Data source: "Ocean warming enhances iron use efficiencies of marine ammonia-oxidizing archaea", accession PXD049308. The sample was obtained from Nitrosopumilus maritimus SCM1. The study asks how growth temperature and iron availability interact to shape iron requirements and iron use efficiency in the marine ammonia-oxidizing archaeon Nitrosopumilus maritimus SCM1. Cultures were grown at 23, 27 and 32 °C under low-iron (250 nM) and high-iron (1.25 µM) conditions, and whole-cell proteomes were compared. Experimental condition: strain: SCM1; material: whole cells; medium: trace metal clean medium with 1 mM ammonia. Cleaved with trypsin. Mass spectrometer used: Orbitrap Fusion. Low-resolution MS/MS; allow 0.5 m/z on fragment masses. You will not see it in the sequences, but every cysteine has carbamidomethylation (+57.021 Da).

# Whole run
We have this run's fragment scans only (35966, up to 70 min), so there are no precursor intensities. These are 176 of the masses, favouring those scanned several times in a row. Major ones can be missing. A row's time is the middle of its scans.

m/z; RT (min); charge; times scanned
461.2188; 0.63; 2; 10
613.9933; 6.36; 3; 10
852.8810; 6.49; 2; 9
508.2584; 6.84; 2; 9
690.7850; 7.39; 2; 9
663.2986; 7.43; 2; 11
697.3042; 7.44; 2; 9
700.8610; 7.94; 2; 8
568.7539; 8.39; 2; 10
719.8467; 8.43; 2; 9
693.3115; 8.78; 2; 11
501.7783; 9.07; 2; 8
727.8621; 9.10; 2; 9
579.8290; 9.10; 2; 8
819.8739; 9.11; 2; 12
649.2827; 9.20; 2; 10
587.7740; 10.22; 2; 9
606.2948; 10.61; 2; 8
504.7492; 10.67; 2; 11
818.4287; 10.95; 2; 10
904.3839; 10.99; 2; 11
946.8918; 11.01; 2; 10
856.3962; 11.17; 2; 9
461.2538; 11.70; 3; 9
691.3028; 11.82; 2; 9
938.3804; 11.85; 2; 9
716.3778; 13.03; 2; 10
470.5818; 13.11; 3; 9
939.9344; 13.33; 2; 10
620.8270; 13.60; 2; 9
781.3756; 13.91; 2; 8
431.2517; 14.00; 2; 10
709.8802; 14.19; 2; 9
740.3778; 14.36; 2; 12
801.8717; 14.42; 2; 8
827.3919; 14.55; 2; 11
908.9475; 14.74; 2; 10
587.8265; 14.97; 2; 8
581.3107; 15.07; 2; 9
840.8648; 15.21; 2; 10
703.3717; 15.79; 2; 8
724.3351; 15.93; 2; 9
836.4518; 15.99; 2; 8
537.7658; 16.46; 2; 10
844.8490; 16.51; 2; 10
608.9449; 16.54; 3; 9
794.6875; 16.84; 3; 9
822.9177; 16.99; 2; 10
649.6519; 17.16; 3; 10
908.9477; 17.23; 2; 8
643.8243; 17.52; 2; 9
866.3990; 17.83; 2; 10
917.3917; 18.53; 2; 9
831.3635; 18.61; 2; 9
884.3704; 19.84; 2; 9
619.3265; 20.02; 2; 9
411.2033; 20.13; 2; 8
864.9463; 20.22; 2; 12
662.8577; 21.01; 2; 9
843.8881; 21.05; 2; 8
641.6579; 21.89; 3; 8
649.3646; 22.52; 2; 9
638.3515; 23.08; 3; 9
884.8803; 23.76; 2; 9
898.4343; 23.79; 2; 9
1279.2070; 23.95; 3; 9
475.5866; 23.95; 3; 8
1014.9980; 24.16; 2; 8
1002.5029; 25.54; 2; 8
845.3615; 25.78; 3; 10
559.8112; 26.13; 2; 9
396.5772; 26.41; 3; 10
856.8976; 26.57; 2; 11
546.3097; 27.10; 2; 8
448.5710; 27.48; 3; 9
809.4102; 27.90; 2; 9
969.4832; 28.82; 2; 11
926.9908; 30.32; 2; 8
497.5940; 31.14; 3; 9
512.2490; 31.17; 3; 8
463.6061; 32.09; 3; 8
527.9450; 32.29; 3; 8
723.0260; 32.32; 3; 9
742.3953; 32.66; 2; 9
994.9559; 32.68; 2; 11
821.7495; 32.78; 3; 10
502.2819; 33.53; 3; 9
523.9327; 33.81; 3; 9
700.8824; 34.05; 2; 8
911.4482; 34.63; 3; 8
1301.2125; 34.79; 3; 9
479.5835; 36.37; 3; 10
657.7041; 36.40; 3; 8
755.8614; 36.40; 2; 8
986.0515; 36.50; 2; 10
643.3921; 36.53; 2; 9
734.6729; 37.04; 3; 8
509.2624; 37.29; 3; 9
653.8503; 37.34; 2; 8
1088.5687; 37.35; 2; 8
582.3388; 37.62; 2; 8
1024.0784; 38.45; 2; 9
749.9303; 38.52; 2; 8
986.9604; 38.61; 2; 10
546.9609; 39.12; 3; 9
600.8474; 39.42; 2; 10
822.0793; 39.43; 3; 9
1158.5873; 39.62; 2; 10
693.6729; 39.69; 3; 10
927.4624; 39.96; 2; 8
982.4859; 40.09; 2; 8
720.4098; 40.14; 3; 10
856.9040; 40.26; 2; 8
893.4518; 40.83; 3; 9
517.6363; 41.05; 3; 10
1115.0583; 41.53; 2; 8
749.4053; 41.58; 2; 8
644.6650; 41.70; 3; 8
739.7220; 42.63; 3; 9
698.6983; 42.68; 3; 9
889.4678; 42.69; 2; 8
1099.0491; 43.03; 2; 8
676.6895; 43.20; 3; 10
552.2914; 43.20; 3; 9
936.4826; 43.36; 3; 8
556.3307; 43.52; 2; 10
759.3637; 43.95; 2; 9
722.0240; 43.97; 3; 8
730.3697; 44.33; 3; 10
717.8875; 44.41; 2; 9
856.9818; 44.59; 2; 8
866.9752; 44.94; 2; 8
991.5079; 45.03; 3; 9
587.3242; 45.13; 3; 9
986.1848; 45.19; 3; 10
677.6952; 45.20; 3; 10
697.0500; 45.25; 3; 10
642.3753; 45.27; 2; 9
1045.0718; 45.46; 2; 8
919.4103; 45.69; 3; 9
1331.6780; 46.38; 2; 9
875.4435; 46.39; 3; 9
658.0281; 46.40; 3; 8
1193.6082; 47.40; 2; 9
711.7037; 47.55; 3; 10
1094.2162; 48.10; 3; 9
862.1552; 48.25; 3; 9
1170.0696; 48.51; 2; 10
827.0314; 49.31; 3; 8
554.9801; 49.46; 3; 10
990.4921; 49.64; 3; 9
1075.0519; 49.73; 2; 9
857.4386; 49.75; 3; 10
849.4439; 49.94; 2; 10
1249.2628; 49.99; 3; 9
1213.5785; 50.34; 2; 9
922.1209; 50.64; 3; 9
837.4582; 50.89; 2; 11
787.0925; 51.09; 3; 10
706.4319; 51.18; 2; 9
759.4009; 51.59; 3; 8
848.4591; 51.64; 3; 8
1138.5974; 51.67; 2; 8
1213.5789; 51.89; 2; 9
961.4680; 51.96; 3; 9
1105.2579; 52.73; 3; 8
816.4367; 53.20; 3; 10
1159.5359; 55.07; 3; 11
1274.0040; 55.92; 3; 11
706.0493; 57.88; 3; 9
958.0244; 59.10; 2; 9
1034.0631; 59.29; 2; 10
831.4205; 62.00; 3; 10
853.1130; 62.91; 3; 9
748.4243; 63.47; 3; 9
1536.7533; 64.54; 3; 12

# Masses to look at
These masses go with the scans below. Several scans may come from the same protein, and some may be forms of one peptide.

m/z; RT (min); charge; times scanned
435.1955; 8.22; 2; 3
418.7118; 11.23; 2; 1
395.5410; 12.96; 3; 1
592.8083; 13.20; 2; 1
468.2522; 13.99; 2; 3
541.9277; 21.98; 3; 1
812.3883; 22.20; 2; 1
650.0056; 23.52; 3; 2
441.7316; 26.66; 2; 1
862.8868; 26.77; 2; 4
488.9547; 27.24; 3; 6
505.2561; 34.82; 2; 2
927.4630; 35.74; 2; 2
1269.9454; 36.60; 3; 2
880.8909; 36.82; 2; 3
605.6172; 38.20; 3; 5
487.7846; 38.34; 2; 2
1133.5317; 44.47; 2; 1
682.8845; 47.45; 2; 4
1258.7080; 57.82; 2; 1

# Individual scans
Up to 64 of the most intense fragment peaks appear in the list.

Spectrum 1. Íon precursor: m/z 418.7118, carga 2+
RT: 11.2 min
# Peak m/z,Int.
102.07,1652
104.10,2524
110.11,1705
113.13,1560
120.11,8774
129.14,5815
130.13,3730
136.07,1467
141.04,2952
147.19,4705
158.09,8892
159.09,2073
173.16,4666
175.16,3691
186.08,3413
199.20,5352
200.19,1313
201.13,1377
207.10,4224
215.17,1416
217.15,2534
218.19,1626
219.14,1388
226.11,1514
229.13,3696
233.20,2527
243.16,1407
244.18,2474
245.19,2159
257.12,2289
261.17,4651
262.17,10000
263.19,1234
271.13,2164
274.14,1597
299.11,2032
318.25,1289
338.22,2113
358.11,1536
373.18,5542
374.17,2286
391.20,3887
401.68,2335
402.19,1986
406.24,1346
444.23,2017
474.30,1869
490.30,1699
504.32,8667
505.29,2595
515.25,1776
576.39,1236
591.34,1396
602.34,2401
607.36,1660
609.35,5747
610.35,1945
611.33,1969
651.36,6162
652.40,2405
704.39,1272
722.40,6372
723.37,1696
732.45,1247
Top hit: NAFLEDK (99%)
From: Uncharacterized protein (Nmar_1044, A9A3K8)
Peak annotations: 262.17 [y2], 158.09 [a2], 120.11 [immonium F], 504.32 [y4], 722.40 [y6], 651.36 [y5], 129.14 [y1-H2O], 147.19 [y1], 391.20 [y3], 186.08 [b2], 505.29 [y4 13C], 652.40 [y5 13C], 723.37 [y6 13C], 704.39 [y6-H2O]

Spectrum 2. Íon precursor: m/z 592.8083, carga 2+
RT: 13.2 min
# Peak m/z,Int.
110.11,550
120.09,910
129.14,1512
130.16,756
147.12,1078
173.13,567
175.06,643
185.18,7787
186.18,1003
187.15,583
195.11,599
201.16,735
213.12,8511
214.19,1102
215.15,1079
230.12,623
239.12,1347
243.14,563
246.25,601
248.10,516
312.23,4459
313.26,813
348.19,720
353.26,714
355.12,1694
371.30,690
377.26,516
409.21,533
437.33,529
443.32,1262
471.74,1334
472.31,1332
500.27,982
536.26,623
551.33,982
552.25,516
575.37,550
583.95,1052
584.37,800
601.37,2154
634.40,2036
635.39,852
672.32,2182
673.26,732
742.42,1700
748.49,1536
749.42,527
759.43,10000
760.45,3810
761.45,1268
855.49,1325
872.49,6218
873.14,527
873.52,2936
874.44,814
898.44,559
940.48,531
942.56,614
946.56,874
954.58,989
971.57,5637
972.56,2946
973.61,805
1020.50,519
Top hit: LEGHNPFGSVK (90%)
From: Pyridoxal-5'-phosphate-dependent protein beta subunit (Nmar_0670, A9A477)
Peak annotations: 634.40 [y6], 748.49 [y7], 129.14 [y1-H2O], 471.74 [y9²⁺], 443.32 [y8²⁺], 147.12 [y1], 583.95 [precursor-H2O²⁺], 551.33 [b5], 120.09 [immonium F], 635.39 [y6 13C], 536.26 [y10²⁺], 942.56 [y9], 246.25 [y2], 243.14 [b2], 110.11 [immonium H], 409.21 [a4], 437.33 [b4], 749.42 [y7 13C], 1020.50 [b10-H2O]

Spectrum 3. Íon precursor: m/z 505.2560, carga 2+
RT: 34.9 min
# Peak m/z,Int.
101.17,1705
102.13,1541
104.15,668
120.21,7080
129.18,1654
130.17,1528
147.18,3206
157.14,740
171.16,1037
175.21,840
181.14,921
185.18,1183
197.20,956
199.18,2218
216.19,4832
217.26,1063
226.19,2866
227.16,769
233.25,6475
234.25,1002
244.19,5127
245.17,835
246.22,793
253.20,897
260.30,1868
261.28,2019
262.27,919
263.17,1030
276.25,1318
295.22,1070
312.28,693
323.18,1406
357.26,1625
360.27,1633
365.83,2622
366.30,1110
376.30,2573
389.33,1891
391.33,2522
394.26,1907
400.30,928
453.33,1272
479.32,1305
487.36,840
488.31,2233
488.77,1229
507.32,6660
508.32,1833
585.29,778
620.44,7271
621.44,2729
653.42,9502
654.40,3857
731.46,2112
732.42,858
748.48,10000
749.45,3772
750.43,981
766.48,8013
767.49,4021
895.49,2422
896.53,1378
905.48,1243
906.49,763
Top hit: NELFDMIK (99%)
From: Beta-lactamase domain protein (Nmar_1539, A9A4Y1)
Peak annotations: 653.42 [y5], 766.48 [y6], 120.21 [immonium F], 244.19 [b2], 216.19 [a2], 767.49 [y6 13C], 654.40 [y5 13C], 147.18 [y1], 226.19 [b2-H2O], 391.33 [y3], 895.49 [y7], 488.31 [y4-H2O], 260.30 [y2], 129.18 [y1-H2O], 357.26 [b3], 896.53 [y7 13C], 487.36 [b4-NH3], 104.15 [immonium M]

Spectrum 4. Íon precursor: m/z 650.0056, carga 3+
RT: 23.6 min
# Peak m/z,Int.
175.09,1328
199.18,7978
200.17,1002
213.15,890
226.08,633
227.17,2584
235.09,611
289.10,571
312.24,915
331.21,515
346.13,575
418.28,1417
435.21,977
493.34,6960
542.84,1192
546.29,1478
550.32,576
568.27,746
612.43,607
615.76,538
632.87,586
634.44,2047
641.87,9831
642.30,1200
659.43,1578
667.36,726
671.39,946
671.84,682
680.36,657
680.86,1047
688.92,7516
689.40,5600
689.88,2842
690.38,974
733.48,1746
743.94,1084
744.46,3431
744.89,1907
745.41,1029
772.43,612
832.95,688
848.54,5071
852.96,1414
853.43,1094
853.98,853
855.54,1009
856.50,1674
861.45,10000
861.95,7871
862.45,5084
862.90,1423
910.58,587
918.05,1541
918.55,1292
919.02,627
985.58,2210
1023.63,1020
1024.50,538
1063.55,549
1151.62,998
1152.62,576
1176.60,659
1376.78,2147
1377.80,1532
Top hit: IIGCQPQQNHLIQGWR (99%)
From: Pyridoxal-5'-phosphate-dependent protein beta subunit (Nmar_0670, A9A477)
Peak annotations: 861.45 [y14²⁺], 199.18 [a2], 688.92 [y11²⁺], 227.17 [b2], 1376.78 [y11], 659.43 [y5], 918.05 [y15²⁺], 1377.80 [y11 13C], 546.29 [y4], 418.28 [y3], 175.09 [y1], 642.30 [y5-NH3], 1023.63 [y8], 1151.62 [y9], 832.95 [y13²⁺], 1176.60 [b10], 772.43 [y6], 612.43 [y15³⁺], 1152.62 [y9 13C], 1024.50 [y8 13C]

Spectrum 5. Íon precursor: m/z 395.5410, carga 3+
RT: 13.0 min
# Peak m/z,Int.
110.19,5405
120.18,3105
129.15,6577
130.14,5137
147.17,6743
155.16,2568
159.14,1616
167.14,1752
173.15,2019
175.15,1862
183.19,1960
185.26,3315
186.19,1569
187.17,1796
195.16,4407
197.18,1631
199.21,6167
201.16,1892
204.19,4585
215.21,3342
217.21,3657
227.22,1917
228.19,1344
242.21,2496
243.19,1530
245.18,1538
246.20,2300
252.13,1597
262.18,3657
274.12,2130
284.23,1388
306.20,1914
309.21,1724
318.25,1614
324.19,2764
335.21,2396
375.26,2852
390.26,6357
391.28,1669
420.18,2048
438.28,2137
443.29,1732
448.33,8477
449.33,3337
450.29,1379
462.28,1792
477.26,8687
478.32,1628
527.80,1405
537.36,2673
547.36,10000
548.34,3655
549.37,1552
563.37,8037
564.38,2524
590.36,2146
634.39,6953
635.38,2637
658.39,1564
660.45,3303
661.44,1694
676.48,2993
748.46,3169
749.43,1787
The same neutral mass as scan 2, at another charge and at about the same time. Shared peaks include scan 2's y1, y2, y6, y7 and y8²⁺.
Top hit: LEGHNPFGSVK (99%)
From: Pyridoxal-5'-phosphate-dependent protein beta subunit (Nmar_0670, A9A477)
Peak annotations: 634.39 [y6], 147.17 [y1], 129.15 [y1-H2O], 390.26 [y4], 110.19 [immonium H], 215.21 [a2], 748.46 [y7], 120.18 [immonium F], 537.36 [y5], 635.38 [y6 13C], 246.20 [y2], 749.43 [y7 13C], 443.29 [y8²⁺], 391.28 [y4 13C]

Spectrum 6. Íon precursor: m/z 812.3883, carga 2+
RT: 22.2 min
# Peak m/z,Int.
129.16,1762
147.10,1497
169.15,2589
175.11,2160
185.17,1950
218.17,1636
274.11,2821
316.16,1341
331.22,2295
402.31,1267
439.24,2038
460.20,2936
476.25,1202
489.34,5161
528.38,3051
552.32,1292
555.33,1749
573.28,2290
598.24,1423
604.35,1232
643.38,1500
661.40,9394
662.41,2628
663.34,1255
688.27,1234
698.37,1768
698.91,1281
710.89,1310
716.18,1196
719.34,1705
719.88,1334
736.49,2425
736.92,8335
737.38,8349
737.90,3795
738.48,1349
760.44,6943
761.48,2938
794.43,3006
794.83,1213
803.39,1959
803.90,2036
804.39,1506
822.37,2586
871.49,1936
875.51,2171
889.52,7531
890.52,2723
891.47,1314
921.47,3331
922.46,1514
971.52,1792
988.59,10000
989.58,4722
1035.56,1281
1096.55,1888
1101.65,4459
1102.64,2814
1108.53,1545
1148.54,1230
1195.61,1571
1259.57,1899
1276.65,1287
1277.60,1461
Top hit: LDSLSHDNVDYFAK (90%)
From: Pyridoxal-5'-phosphate-dependent protein beta subunit (Nmar_0670, A9A477)
Peak annotations: 528.38 [y4], 803.39 [precursor-H2O²⁺], 1259.57 [b11], 1096.55 [b10], 971.52 [y8], 698.37 [y12²⁺], 129.16 [y1-H2O], 218.17 [y2], 1195.61 [y10], 1108.53 [y9], 643.38 [y5], 147.10 [y1], 598.24 [y10²⁺], 316.16 [b3]

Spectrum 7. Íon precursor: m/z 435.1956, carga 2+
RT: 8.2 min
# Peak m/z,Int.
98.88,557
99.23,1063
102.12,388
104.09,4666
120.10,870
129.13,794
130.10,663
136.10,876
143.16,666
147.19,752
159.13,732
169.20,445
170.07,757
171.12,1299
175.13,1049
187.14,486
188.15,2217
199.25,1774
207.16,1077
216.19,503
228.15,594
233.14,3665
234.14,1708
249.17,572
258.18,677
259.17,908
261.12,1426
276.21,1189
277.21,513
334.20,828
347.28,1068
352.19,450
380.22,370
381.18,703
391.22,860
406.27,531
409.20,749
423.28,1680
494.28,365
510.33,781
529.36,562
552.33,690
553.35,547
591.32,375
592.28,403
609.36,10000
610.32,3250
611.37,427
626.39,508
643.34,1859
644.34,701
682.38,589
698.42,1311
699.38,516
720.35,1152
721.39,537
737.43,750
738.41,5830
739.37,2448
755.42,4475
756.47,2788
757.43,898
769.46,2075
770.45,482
Top hit: MEGEFTR (99%)
From: Uncharacterized protein (Nmar_1044, A9A3K8)
Peak annotations: 609.36 [y5], 738.41 [y6], 233.14 [a2], 610.32 [y5 13C], 739.37 [y6 13C], 423.28 [y3], 261.12 [b2], 276.21 [y2], 720.35 [y6-H2O], 175.13 [y1], 259.17 [y2-NH3], 120.10 [immonium F], 552.33 [y4], 258.18 [y2-H2O], 406.27 [y3-NH3], 592.28 [y5-NH3], 591.32 [y5-H2O]

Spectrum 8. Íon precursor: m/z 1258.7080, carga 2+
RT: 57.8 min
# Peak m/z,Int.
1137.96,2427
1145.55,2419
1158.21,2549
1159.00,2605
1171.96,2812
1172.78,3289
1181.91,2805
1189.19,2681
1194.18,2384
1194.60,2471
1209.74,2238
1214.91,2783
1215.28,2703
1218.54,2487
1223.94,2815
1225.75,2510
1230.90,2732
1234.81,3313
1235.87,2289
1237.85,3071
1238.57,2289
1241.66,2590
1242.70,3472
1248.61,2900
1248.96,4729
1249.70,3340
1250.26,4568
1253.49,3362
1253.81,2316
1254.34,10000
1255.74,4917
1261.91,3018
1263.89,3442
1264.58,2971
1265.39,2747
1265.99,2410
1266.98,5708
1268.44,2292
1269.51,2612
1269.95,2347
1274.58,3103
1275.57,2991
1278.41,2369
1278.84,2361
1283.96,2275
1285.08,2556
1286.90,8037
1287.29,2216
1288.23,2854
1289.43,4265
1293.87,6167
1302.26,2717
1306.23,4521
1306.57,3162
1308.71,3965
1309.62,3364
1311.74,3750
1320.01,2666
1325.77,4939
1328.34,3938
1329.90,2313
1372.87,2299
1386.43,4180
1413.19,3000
Top hit: SIIIEPTSGNTGIALTGIANLLGYK (60%)
From: Pyridoxal-5'-phosphate-dependent protein beta subunit (Nmar_0670, A9A477), if the peptide is right
Peak annotations: 1249.70 [precursor-H2O²⁺]

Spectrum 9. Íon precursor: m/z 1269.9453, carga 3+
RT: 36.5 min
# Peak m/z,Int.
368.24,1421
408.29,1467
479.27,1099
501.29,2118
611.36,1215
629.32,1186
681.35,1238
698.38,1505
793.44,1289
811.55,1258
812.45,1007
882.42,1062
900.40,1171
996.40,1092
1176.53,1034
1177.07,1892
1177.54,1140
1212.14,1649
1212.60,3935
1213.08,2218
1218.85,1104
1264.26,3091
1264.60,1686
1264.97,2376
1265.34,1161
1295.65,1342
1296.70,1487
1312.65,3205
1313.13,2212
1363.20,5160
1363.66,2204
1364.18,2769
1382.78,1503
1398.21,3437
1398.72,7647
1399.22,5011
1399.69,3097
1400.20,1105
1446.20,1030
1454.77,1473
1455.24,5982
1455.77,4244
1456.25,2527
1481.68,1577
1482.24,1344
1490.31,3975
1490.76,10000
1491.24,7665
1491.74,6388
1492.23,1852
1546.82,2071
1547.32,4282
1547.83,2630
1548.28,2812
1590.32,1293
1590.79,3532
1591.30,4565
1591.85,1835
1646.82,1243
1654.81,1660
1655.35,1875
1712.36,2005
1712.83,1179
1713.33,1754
Top hit: VGAGTDQSIALATSIASSRPDTYYSPNQYANEANFK (90%)
From: Pyridoxal-5'-phosphate-dependent protein beta subunit (Nmar_0670, A9A477)
Peak annotations: 1490.31 [y27²⁺], 1398.21 [y25²⁺], 1264.26 [precursor-H2O³⁺], 501.29 [b6], 1546.82 [y28²⁺], 1212.14 [y21²⁺], 698.38 [b8-H2O], 1382.78 [y12], 1296.70 [b26-H2O²⁺], 1454.77 [y26²⁺], 408.29 [y3], 368.24 [b5-H2O], 1295.65 [y11], 1590.32 [y29²⁺], 793.44 [y7], 611.36 [b7-H2O], 629.32 [b7], 900.40 [b10], 479.27 [y4], 882.42 [b10-H2O], 1176.53 [y20²⁺]

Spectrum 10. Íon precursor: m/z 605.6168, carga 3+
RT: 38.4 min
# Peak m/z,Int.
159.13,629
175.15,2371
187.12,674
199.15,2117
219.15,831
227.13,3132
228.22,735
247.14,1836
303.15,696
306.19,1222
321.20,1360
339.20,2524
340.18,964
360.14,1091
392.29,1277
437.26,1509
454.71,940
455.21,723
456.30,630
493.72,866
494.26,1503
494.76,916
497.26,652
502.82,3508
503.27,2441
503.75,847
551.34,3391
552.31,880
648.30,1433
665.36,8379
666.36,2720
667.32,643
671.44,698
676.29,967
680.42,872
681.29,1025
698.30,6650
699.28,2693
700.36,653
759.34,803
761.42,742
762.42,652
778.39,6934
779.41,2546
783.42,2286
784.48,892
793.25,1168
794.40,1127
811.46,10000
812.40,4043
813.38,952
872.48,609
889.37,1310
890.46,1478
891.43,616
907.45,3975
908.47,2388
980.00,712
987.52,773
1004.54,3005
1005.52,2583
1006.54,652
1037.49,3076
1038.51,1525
Top hit: NSHPFDLPELNNMMR (99%)
From: Beta-lactamase domain protein (Nmar_1539, A9A4Y1)
Peak annotations: 811.46 [b7], 665.36 [y5], 778.39 [y6], 698.30 [b6], 812.40 [b7 13C], 907.45 [y7], 502.82 [y8²⁺], 551.34 [y4], 1037.49 [b9], 1004.54 [y8], 666.36 [y5 13C], 699.28 [b6 13C], 779.41 [y6 13C], 339.20 [b3], 175.15 [y1], 1038.51 [b9 13C], 437.26 [y3], 890.46 [b8-H2O or y7-NH3], 648.30 [y5-NH3], 321.20 [b3-H2O], 306.19 [y2], 454.71 [b8²⁺ or y7²⁺], 552.31 [y4 13C], 680.42 [b6-H2O], 987.52 [y8-NH3], 761.42 [y6-NH3]

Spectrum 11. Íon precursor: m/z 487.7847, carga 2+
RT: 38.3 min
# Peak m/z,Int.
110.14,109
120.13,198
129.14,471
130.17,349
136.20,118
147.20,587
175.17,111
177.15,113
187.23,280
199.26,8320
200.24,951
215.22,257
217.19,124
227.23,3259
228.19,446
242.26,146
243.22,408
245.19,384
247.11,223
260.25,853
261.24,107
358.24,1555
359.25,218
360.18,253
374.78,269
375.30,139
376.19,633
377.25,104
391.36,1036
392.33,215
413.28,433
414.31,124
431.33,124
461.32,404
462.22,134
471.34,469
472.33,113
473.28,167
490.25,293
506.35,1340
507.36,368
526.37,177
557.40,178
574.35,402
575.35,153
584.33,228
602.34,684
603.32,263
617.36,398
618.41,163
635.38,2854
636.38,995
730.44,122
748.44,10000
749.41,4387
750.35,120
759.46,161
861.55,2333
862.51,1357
Top hit: LLIEDMLK (99%)
From: Beta-lactamase domain protein (Nmar_1539, A9A4Y1)
Peak annotations: 748.44 [y6], 199.26 [a2], 749.41 [y6 13C], 227.23 [b2], 635.38 [y5], 861.55 [y7], 862.51 [y7 13C], 506.35 [y4], 391.36 [y3], 636.38 [y5 13C], 260.25 [y2], 147.20 [y1], 129.14 [y1-H2O], 243.22 [y2-NH3], 617.36 [y5-H2O], 507.36 [y4 13C], 374.78 [y6²⁺], 584.33 [b5], 392.33 [y3 13C]

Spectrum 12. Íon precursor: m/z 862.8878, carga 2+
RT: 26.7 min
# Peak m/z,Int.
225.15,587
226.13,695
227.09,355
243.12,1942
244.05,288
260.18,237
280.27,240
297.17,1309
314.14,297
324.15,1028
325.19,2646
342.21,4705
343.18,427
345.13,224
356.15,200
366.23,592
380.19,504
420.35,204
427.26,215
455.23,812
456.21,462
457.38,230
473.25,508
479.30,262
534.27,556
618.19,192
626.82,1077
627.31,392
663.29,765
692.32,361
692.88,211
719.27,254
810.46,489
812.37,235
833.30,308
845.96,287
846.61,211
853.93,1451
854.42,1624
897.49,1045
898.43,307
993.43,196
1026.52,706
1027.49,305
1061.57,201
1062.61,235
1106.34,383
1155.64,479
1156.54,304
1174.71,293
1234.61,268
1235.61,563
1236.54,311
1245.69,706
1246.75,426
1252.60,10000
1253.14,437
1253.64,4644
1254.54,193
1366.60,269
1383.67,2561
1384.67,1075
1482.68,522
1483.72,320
Top hit: QNVMPEESFENCLK (99%)
From: Pyridoxal-5'-phosphate-dependent protein beta subunit (Nmar_0670, A9A477)
Peak annotations: 1252.60 [y10], 342.21 [b3], 325.19 [b3-NH3], 1383.67 [y11], 243.12 [b2], 853.93 [precursor-H2O²⁺], 626.82 [y10²⁺], 1384.67 [y11 13C], 897.49 [y7], 324.15 [b3-H2O], 455.23 [b4-H2O], 663.29 [y5], 1026.52 [y8], 226.13 [b2-NH3], 225.15 [b2-H2O], 1235.61 [y10-NH3], 534.27 [y4], 1482.68 [y12], 473.25 [b4], 1155.64 [y9], 692.32 [y11²⁺], 1483.72 [y12 13C], 1236.54 [y10-NH3 13C], 1027.49 [y8 13C], 1156.54 [y9 13C], 314.14 [a3], 1366.60 [y11-NH3], 1234.61 [y10-H2O], 260.18 [y2], 1062.61 [b9], 420.35 [y3]

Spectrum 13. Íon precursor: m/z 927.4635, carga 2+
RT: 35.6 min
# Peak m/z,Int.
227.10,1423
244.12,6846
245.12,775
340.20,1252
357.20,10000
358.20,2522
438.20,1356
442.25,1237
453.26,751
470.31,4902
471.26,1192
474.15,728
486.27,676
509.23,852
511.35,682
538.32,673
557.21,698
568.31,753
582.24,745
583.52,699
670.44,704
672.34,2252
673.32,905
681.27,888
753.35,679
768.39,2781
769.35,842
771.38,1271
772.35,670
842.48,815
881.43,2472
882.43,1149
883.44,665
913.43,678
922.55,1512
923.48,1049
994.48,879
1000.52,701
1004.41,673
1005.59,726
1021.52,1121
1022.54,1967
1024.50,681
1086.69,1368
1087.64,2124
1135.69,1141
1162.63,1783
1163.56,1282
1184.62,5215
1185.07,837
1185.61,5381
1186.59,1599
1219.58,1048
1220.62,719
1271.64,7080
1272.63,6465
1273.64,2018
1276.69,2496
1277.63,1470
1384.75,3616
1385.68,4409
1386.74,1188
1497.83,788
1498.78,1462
Top hit: DQLLISPSSAAVYACMK (99%)
From: Pyridoxal-5'-phosphate-dependent protein beta subunit (Nmar_0670, A9A477)
Peak annotations: 357.20 [b3], 1271.64 [y12], 244.12 [b2], 1272.63 [y12 13C], 1184.62 [y11], 470.31 [b4], 1384.75 [y13], 358.20 [b3 13C], 672.34 [y5], 1087.64 [y10], 227.10 [b2-NH3], 438.20 [y3], 771.38 [y6], 340.20 [b3-NH3], 442.25 [a4], 471.26 [b4 13C], 673.32 [y5 13C], 994.48 [b10-H2O], 509.23 [y4], 842.48 [y7], 1497.83 [y14], 453.26 [b4-NH3], 670.44 [b6], 1000.52 [y9], 583.52 [b5], 753.35 [y6-H2O], 913.43 [y8], 772.35 [y6 13C]

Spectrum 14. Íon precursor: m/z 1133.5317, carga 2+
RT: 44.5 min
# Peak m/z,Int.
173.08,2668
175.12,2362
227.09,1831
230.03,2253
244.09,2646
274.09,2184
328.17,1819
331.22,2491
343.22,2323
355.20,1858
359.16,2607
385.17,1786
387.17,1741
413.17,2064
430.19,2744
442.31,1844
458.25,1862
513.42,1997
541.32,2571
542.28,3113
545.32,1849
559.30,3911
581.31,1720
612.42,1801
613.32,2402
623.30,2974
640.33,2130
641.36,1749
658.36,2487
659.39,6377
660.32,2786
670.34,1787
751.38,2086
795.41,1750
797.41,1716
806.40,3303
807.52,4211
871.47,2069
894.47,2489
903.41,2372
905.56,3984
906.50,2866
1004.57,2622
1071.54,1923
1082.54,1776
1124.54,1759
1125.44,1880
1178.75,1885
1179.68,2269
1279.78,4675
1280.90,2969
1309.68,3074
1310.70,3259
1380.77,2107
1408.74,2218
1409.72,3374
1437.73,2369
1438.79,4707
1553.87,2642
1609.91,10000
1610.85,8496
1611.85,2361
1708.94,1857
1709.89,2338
Top hit: ENVVDDWVSVDNDEAFSVVK (90%)
From: Pyridoxal-5'-phosphate-dependent protein beta subunit (Nmar_0670, A9A477)
Peak annotations: 1309.68 [y12], 244.09 [b2], 894.47 [y8], 1709.89 [y15], 343.22 [b3], 1408.74 [y13], 442.31 [b4], 227.09 [b2-NH3], 328.17 [y3-NH3], 1124.54 [precursor-H2O²⁺]

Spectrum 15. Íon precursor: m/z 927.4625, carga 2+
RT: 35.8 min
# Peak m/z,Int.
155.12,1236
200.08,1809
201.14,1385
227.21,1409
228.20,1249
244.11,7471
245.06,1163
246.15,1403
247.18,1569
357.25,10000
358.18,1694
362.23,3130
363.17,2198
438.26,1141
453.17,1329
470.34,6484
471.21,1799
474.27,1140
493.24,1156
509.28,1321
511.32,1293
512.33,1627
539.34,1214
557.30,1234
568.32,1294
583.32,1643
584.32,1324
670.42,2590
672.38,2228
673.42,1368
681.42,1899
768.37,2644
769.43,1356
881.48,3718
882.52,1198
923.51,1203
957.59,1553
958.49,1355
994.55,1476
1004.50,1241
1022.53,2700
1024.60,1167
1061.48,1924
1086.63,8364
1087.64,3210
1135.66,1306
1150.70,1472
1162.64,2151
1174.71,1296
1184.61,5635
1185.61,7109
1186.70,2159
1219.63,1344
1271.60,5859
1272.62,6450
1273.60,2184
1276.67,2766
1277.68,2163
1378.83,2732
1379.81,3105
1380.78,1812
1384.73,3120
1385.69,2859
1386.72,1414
The same precursor as scan 13 and at about the same time. Recurring here: that scan's b5, b6, y3, y4, y5, y11, y12 and y13.
Top hit: DQLLISPSSAAVYACMK (99%)
From: Pyridoxal-5'-phosphate-dependent protein beta subunit (Nmar_0670, A9A477)
Peak annotations: 357.25 [b3], 244.11 [b2], 470.34 [b4], 1271.60 [y12], 1184.61 [y11], 1384.73 [y13], 1385.69 [y13 13C], 670.42 [b6], 672.38 [y5], 471.21 [b4 13C], 358.18 [b3 13C], 583.32 [b5], 994.55 [b10-H2O], 227.21 [b2-NH3], 509.28 [y4], 923.51 [b9-H2O], 438.26 [y3]

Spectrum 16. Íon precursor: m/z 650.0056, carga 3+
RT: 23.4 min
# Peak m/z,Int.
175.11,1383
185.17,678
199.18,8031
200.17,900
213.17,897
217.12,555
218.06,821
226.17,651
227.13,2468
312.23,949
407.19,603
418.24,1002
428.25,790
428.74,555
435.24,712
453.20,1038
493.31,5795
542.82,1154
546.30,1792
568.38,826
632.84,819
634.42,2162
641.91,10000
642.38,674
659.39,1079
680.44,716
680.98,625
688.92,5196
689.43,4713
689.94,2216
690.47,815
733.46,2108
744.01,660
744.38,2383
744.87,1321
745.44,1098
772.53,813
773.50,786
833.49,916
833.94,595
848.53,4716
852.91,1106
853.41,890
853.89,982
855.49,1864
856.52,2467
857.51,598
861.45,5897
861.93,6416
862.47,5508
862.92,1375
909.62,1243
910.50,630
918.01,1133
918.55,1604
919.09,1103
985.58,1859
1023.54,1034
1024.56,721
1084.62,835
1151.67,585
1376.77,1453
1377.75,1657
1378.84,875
Same precursor as scan 4 and at about the same time. Shared peaks include that scan's y5, y6, y8, y9, y11, y11²⁺, y14²⁺ and y15²⁺.
Top hit: IIGCQPQQNHLIQGWR (99%)
From: Pyridoxal-5'-phosphate-dependent protein beta subunit (Nmar_0670, A9A477)
Peak annotations: 199.18 [a2], 861.45 [y14²⁺], 688.92 [y11²⁺], 227.13 [b2], 546.30 [y4], 1376.77 [y11], 175.11 [y1], 909.62 [y7], 918.01 [y15²⁺], 659.39 [y5], 1023.54 [y8], 418.24 [y3], 772.53 [y6], 1024.56 [y8 13C], 642.38 [y5-NH3], 744.01 [y12-H2O²⁺], 910.50 [y7 13C], 1151.67 [y9]

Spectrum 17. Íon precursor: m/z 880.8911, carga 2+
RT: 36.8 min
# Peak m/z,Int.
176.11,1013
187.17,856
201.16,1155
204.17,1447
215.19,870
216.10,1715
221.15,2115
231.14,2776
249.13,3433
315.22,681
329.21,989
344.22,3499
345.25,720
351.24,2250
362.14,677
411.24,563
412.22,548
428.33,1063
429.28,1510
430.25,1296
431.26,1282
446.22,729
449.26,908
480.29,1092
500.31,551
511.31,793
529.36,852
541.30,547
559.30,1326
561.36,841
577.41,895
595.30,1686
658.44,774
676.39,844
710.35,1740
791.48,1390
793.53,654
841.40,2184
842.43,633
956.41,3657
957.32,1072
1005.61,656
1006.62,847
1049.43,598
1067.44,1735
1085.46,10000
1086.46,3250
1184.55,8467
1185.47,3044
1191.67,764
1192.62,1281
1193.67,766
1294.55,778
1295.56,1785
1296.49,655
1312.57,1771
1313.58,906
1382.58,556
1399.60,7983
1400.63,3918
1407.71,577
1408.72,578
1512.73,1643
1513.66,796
Top hit: FTISQVEDMDDEFGK (99%)
From: Uncharacterized protein (Nmar_1044, A9A3K8)
Peak annotations: 1085.46 [y9], 1184.55 [y10], 1399.60 [y12], 1400.63 [y12 13C], 956.41 [y8], 344.22 [b3-H2O], 249.13 [b2], 1086.46 [y9 13C], 1185.47 [y10 13C], 231.14 [b2-H2O], 351.24 [y3], 841.40 [y7], 221.15 [a2], 1295.56 [y11-NH3], 1312.57 [y11], 710.35 [y6], 1067.44 [y9-H2O], 595.30 [y5], 1512.73 [y13], 204.17 [y2], 559.30 [b5-H2O], 480.29 [y4], 957.32 [y8 13C], 449.26 [b4], 1313.58 [y11 13C], 577.41 [b5], 187.17 [y2-NH3], 676.39 [b6], 1513.66 [y13 13C], 1294.55 [y11-H2O], 658.44 [b6-H2O], 362.14 [b3], 1296.49 [y11-NH3 13C], 842.43 [y7 13C]

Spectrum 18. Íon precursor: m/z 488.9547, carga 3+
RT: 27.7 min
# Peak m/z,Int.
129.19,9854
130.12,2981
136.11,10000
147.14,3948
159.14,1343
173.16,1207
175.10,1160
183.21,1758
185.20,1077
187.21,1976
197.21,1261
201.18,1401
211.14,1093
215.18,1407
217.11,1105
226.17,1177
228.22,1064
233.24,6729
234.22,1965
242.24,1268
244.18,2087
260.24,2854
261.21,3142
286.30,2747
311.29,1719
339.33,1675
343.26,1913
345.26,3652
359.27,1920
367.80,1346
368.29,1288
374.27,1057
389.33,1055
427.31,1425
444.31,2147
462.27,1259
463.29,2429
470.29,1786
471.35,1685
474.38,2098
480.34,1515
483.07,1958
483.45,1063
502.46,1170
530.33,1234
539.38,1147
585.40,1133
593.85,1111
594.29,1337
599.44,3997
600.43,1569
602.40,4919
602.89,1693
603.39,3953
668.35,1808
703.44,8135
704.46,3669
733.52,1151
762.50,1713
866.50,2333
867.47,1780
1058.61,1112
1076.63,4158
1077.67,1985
Top hit: FLKPLYTDQVLK (99%)
From: Uncharacterized protein (Nmar_1044, A9A3K8)
Peak annotations: 136.11 [immonium Y], 129.19 [y1-H2O], 703.44 [y6], 233.24 [a2], 602.40 [y5], 1076.63 [y9], 599.44 [b5], 147.14 [y1], 704.46 [y6 13C], 261.21 [b2], 260.24 [y2], 866.50 [y7], 1077.67 [y9 13C], 483.07 [precursor-H2O³⁺], 359.27 [y3], 470.29 [y4-NH3], 762.50 [b6], 602.89 [y10²⁺], 600.43 [b5 13C], 242.24 [y2-H2O], 585.40 [y5-NH3], 389.33 [b3]

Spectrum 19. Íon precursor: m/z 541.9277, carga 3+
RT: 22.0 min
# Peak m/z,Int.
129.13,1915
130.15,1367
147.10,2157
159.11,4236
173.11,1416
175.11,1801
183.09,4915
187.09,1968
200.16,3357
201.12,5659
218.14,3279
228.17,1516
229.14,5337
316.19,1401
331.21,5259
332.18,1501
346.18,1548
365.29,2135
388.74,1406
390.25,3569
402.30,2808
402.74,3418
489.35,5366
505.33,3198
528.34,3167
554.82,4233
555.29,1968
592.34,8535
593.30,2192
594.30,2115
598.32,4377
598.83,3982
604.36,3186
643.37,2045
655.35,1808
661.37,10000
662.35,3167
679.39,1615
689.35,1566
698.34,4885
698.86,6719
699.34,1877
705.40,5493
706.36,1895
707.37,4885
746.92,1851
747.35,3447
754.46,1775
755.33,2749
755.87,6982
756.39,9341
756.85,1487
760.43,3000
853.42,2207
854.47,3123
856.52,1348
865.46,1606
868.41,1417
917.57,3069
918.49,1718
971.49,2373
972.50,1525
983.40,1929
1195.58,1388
The same neutral mass as scan 6, in a different charge state and at about the same time. Shared peaks include scan 6's y1, y2, y4, y5, y8, y10, y10²⁺ and y12²⁺.
Top hit: LDSLSHDNVDYFAK (99%)
From: Pyridoxal-5'-phosphate-dependent protein beta subunit (Nmar_0670, A9A477)
Peak annotations: 755.87 [y13²⁺], 201.12 [a2], 229.14 [b2], 183.09 [y3²⁺], 698.34 [y12²⁺], 598.32 [y10²⁺], 554.82 [y9²⁺], 200.16 [y2-H2O], 218.14 [y2], 528.34 [y4], 971.49 [y8], 147.10 [y1], 365.29 [y3], 643.37 [y5], 129.13 [y1-H2O], 746.92 [y13-H2O²⁺], 689.35 [y12-H2O²⁺], 972.50 [y8 13C], 316.19 [b3], 1195.58 [y10], 856.52 [y7]

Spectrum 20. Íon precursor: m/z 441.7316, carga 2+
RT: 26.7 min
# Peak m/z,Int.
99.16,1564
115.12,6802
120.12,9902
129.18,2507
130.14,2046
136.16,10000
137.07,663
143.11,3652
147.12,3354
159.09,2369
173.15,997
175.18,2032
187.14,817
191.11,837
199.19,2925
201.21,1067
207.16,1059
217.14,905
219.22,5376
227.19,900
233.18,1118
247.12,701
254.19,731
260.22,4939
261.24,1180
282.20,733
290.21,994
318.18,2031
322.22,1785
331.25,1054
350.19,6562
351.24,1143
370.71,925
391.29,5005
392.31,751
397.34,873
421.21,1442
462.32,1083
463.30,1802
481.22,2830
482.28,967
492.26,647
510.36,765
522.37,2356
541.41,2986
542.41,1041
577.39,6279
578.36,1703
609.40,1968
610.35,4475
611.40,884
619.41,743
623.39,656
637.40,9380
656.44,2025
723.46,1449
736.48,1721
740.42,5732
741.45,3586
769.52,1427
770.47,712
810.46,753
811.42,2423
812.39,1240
Top hit: AAYWMIK (99%)
From: Pyridoxal-5'-phosphate-dependent protein beta subunit (Nmar_0670, A9A477)
Peak annotations: 136.16 [immonium Y], 115.12 [a2], 577.39 [y4], 740.42 [y5], 391.29 [y3], 260.22 [y2], 143.11 [b2], 741.45 [y5 13C], 147.12 [y1], 129.18 [y1-H2O], 811.42 [y6], 159.09 [immonium W], 736.48 [b6], 578.36 [y4 13C], 812.39 [y6 13C], 370.71 [y5²⁺], 392.31 [y3 13C], 623.39 [b5], 492.26 [b4]

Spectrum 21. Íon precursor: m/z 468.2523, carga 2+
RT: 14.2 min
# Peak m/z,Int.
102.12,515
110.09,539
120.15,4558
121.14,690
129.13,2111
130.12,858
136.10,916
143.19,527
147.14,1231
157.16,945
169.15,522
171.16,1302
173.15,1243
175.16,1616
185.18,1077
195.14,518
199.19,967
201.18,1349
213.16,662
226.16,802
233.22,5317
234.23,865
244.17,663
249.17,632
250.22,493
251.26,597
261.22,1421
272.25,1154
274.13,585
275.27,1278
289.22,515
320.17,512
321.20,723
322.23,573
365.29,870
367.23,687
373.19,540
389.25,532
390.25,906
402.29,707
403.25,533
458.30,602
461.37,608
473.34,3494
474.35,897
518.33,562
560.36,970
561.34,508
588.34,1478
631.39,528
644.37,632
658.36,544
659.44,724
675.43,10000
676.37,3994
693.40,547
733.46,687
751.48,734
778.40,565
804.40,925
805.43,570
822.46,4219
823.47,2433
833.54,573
Top hit: IFSDAINR (99%)
From: Beta-lactamase domain protein (Nmar_1539, A9A4Y1)
Peak annotations: 675.43 [y6], 233.22 [a2], 120.15 [immonium F], 822.46 [y7], 676.37 [y6 13C], 473.34 [y4], 823.47 [y7 13C], 175.16 [y1], 588.34 [y5], 261.22 [b2], 272.25 [y2-NH3], 157.16 [y1-H2O], 804.40 [y7-H2O], 474.35 [y4 13C], 402.29 [y3], 733.46 [a7], 658.36 [y6-NH3], 289.22 [y2], 320.17 [a3]

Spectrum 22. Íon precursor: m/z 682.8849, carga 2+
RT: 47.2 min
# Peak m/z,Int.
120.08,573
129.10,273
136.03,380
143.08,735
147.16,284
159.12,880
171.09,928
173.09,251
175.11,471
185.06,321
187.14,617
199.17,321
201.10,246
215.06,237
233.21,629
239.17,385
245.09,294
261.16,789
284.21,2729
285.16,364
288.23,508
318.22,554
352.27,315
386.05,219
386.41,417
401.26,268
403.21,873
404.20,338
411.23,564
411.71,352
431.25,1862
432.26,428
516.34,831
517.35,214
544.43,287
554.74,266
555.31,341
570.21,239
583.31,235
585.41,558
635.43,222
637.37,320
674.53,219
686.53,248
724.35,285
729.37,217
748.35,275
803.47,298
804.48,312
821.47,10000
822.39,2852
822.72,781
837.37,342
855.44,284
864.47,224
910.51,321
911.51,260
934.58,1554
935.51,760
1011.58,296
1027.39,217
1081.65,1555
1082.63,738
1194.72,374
Top hit: GILFIPSFSVER (99%)
From: Beta-lactamase domain protein (Nmar_1539, A9A4Y1)
Peak annotations: 821.47 [y7], 822.39 [y7 13C], 284.21 [b3], 431.25 [b4], 1081.65 [y9], 934.58 [y8], 171.09 [b2], 403.21 [y3], 516.34 [a5], 935.51 [y8 13C], 1082.63 [y9 13C], 143.08 [a2], 120.08 [immonium F], 411.23 [y7²⁺], 175.11 [y1], 432.26 [b4 13C], 1194.72 [y10], 404.20 [y3 13C], 637.37 [y5], 804.48 [y7-NH3], 803.47 [y7-H2O], 544.43 [b5], 724.35 [y6]

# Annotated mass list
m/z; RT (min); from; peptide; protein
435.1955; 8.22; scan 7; MEGEFTR; Uncharacterized protein (A9A3K8)
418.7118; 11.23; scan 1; NAFLEDK; Uncharacterized protein (A9A3K8)
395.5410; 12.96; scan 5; LEGHNPFGSVK; Pyridoxal-5'-phosphate-dependent protein beta subunit (A9A477)
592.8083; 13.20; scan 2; LEGHNPFGSVK; Pyridoxal-5'-phosphate-dependent protein beta subunit (A9A477)
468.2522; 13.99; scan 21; IFSDAINR; Beta-lactamase domain protein (A9A4Y1)
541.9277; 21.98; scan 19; LDSLSHDNVDYFAK; Pyridoxal-5'-phosphate-dependent protein beta subunit (A9A477)
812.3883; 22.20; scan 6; LDSLSHDNVDYFAK; Pyridoxal-5'-phosphate-dependent protein beta subunit (A9A477)
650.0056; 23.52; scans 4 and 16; IIGCQPQQNHLIQGWR; Pyridoxal-5'-phosphate-dependent protein beta subunit (A9A477)
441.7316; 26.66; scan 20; AAYWMIK; Pyridoxal-5'-phosphate-dependent protein beta subunit (A9A477)
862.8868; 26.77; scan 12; QNVMPEESFENCLK; Pyridoxal-5'-phosphate-dependent protein beta subunit (A9A477)
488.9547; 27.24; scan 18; FLKPLYTDQVLK; Uncharacterized protein (A9A3K8)
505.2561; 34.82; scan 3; NELFDMIK; Beta-lactamase domain protein (A9A4Y1)
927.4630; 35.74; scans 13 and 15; DQLLISPSSAAVYACMK; Pyridoxal-5'-phosphate-dependent protein beta subunit (A9A477)
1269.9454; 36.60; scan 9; VGAGTDQSIALATSIASSRPDTYYSPNQYANEANFK; Pyridoxal-5'-phosphate-dependent protein beta subunit (A9A477)
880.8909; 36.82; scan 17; FTISQVEDMDDEFGK; Uncharacterized protein (A9A3K8)
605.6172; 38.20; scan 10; NSHPFDLPELNNMMR; Beta-lactamase domain protein (A9A4Y1)
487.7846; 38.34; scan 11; LLIEDMLK; Beta-lactamase domain protein (A9A4Y1)
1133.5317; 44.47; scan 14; ENVVDDWVSVDNDEAFSVVK; Pyridoxal-5'-phosphate-dependent protein beta subunit (A9A477)
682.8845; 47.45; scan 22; GILFIPSFSVER; Beta-lactamase domain protein (A9A4Y1)
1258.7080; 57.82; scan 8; SIIIEPTSGNTGIALTGIANLLGYK (uncertain); Pyridoxal-5'-phosphate-dependent protein beta subunit (A9A477), if the peptide is right

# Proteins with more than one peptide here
- Scans 1, 7, 17 and 18: 4 peptides of Uncharacterized protein (Nmar_1044, A9A3K8). These scans cover residues 35-41, 57-63, 90-101 and 104-118 of its 149 residues.
- Scans 2, 4, 5, 6, 9, 12, 13, 14, 15, 16, 19 and 20: 8 peptides of Pyridoxal-5'-phosphate-dependent protein beta subunit (Nmar_0670, A9A477). These scans cover residues 21-45, 48-54, 126-161, 208-223, 238-257, 263-279 and 307-320 of its 330 residues. Scan 8 may belong here too.
- Scans 3, 10, 11, 21 and 22: 5 peptides of Beta-lactamase domain protein (Nmar_1539, A9A4Y1). These scans cover residues 91-98, 102-116, 217-228, 270-277 and 370-377 of its 421 residues.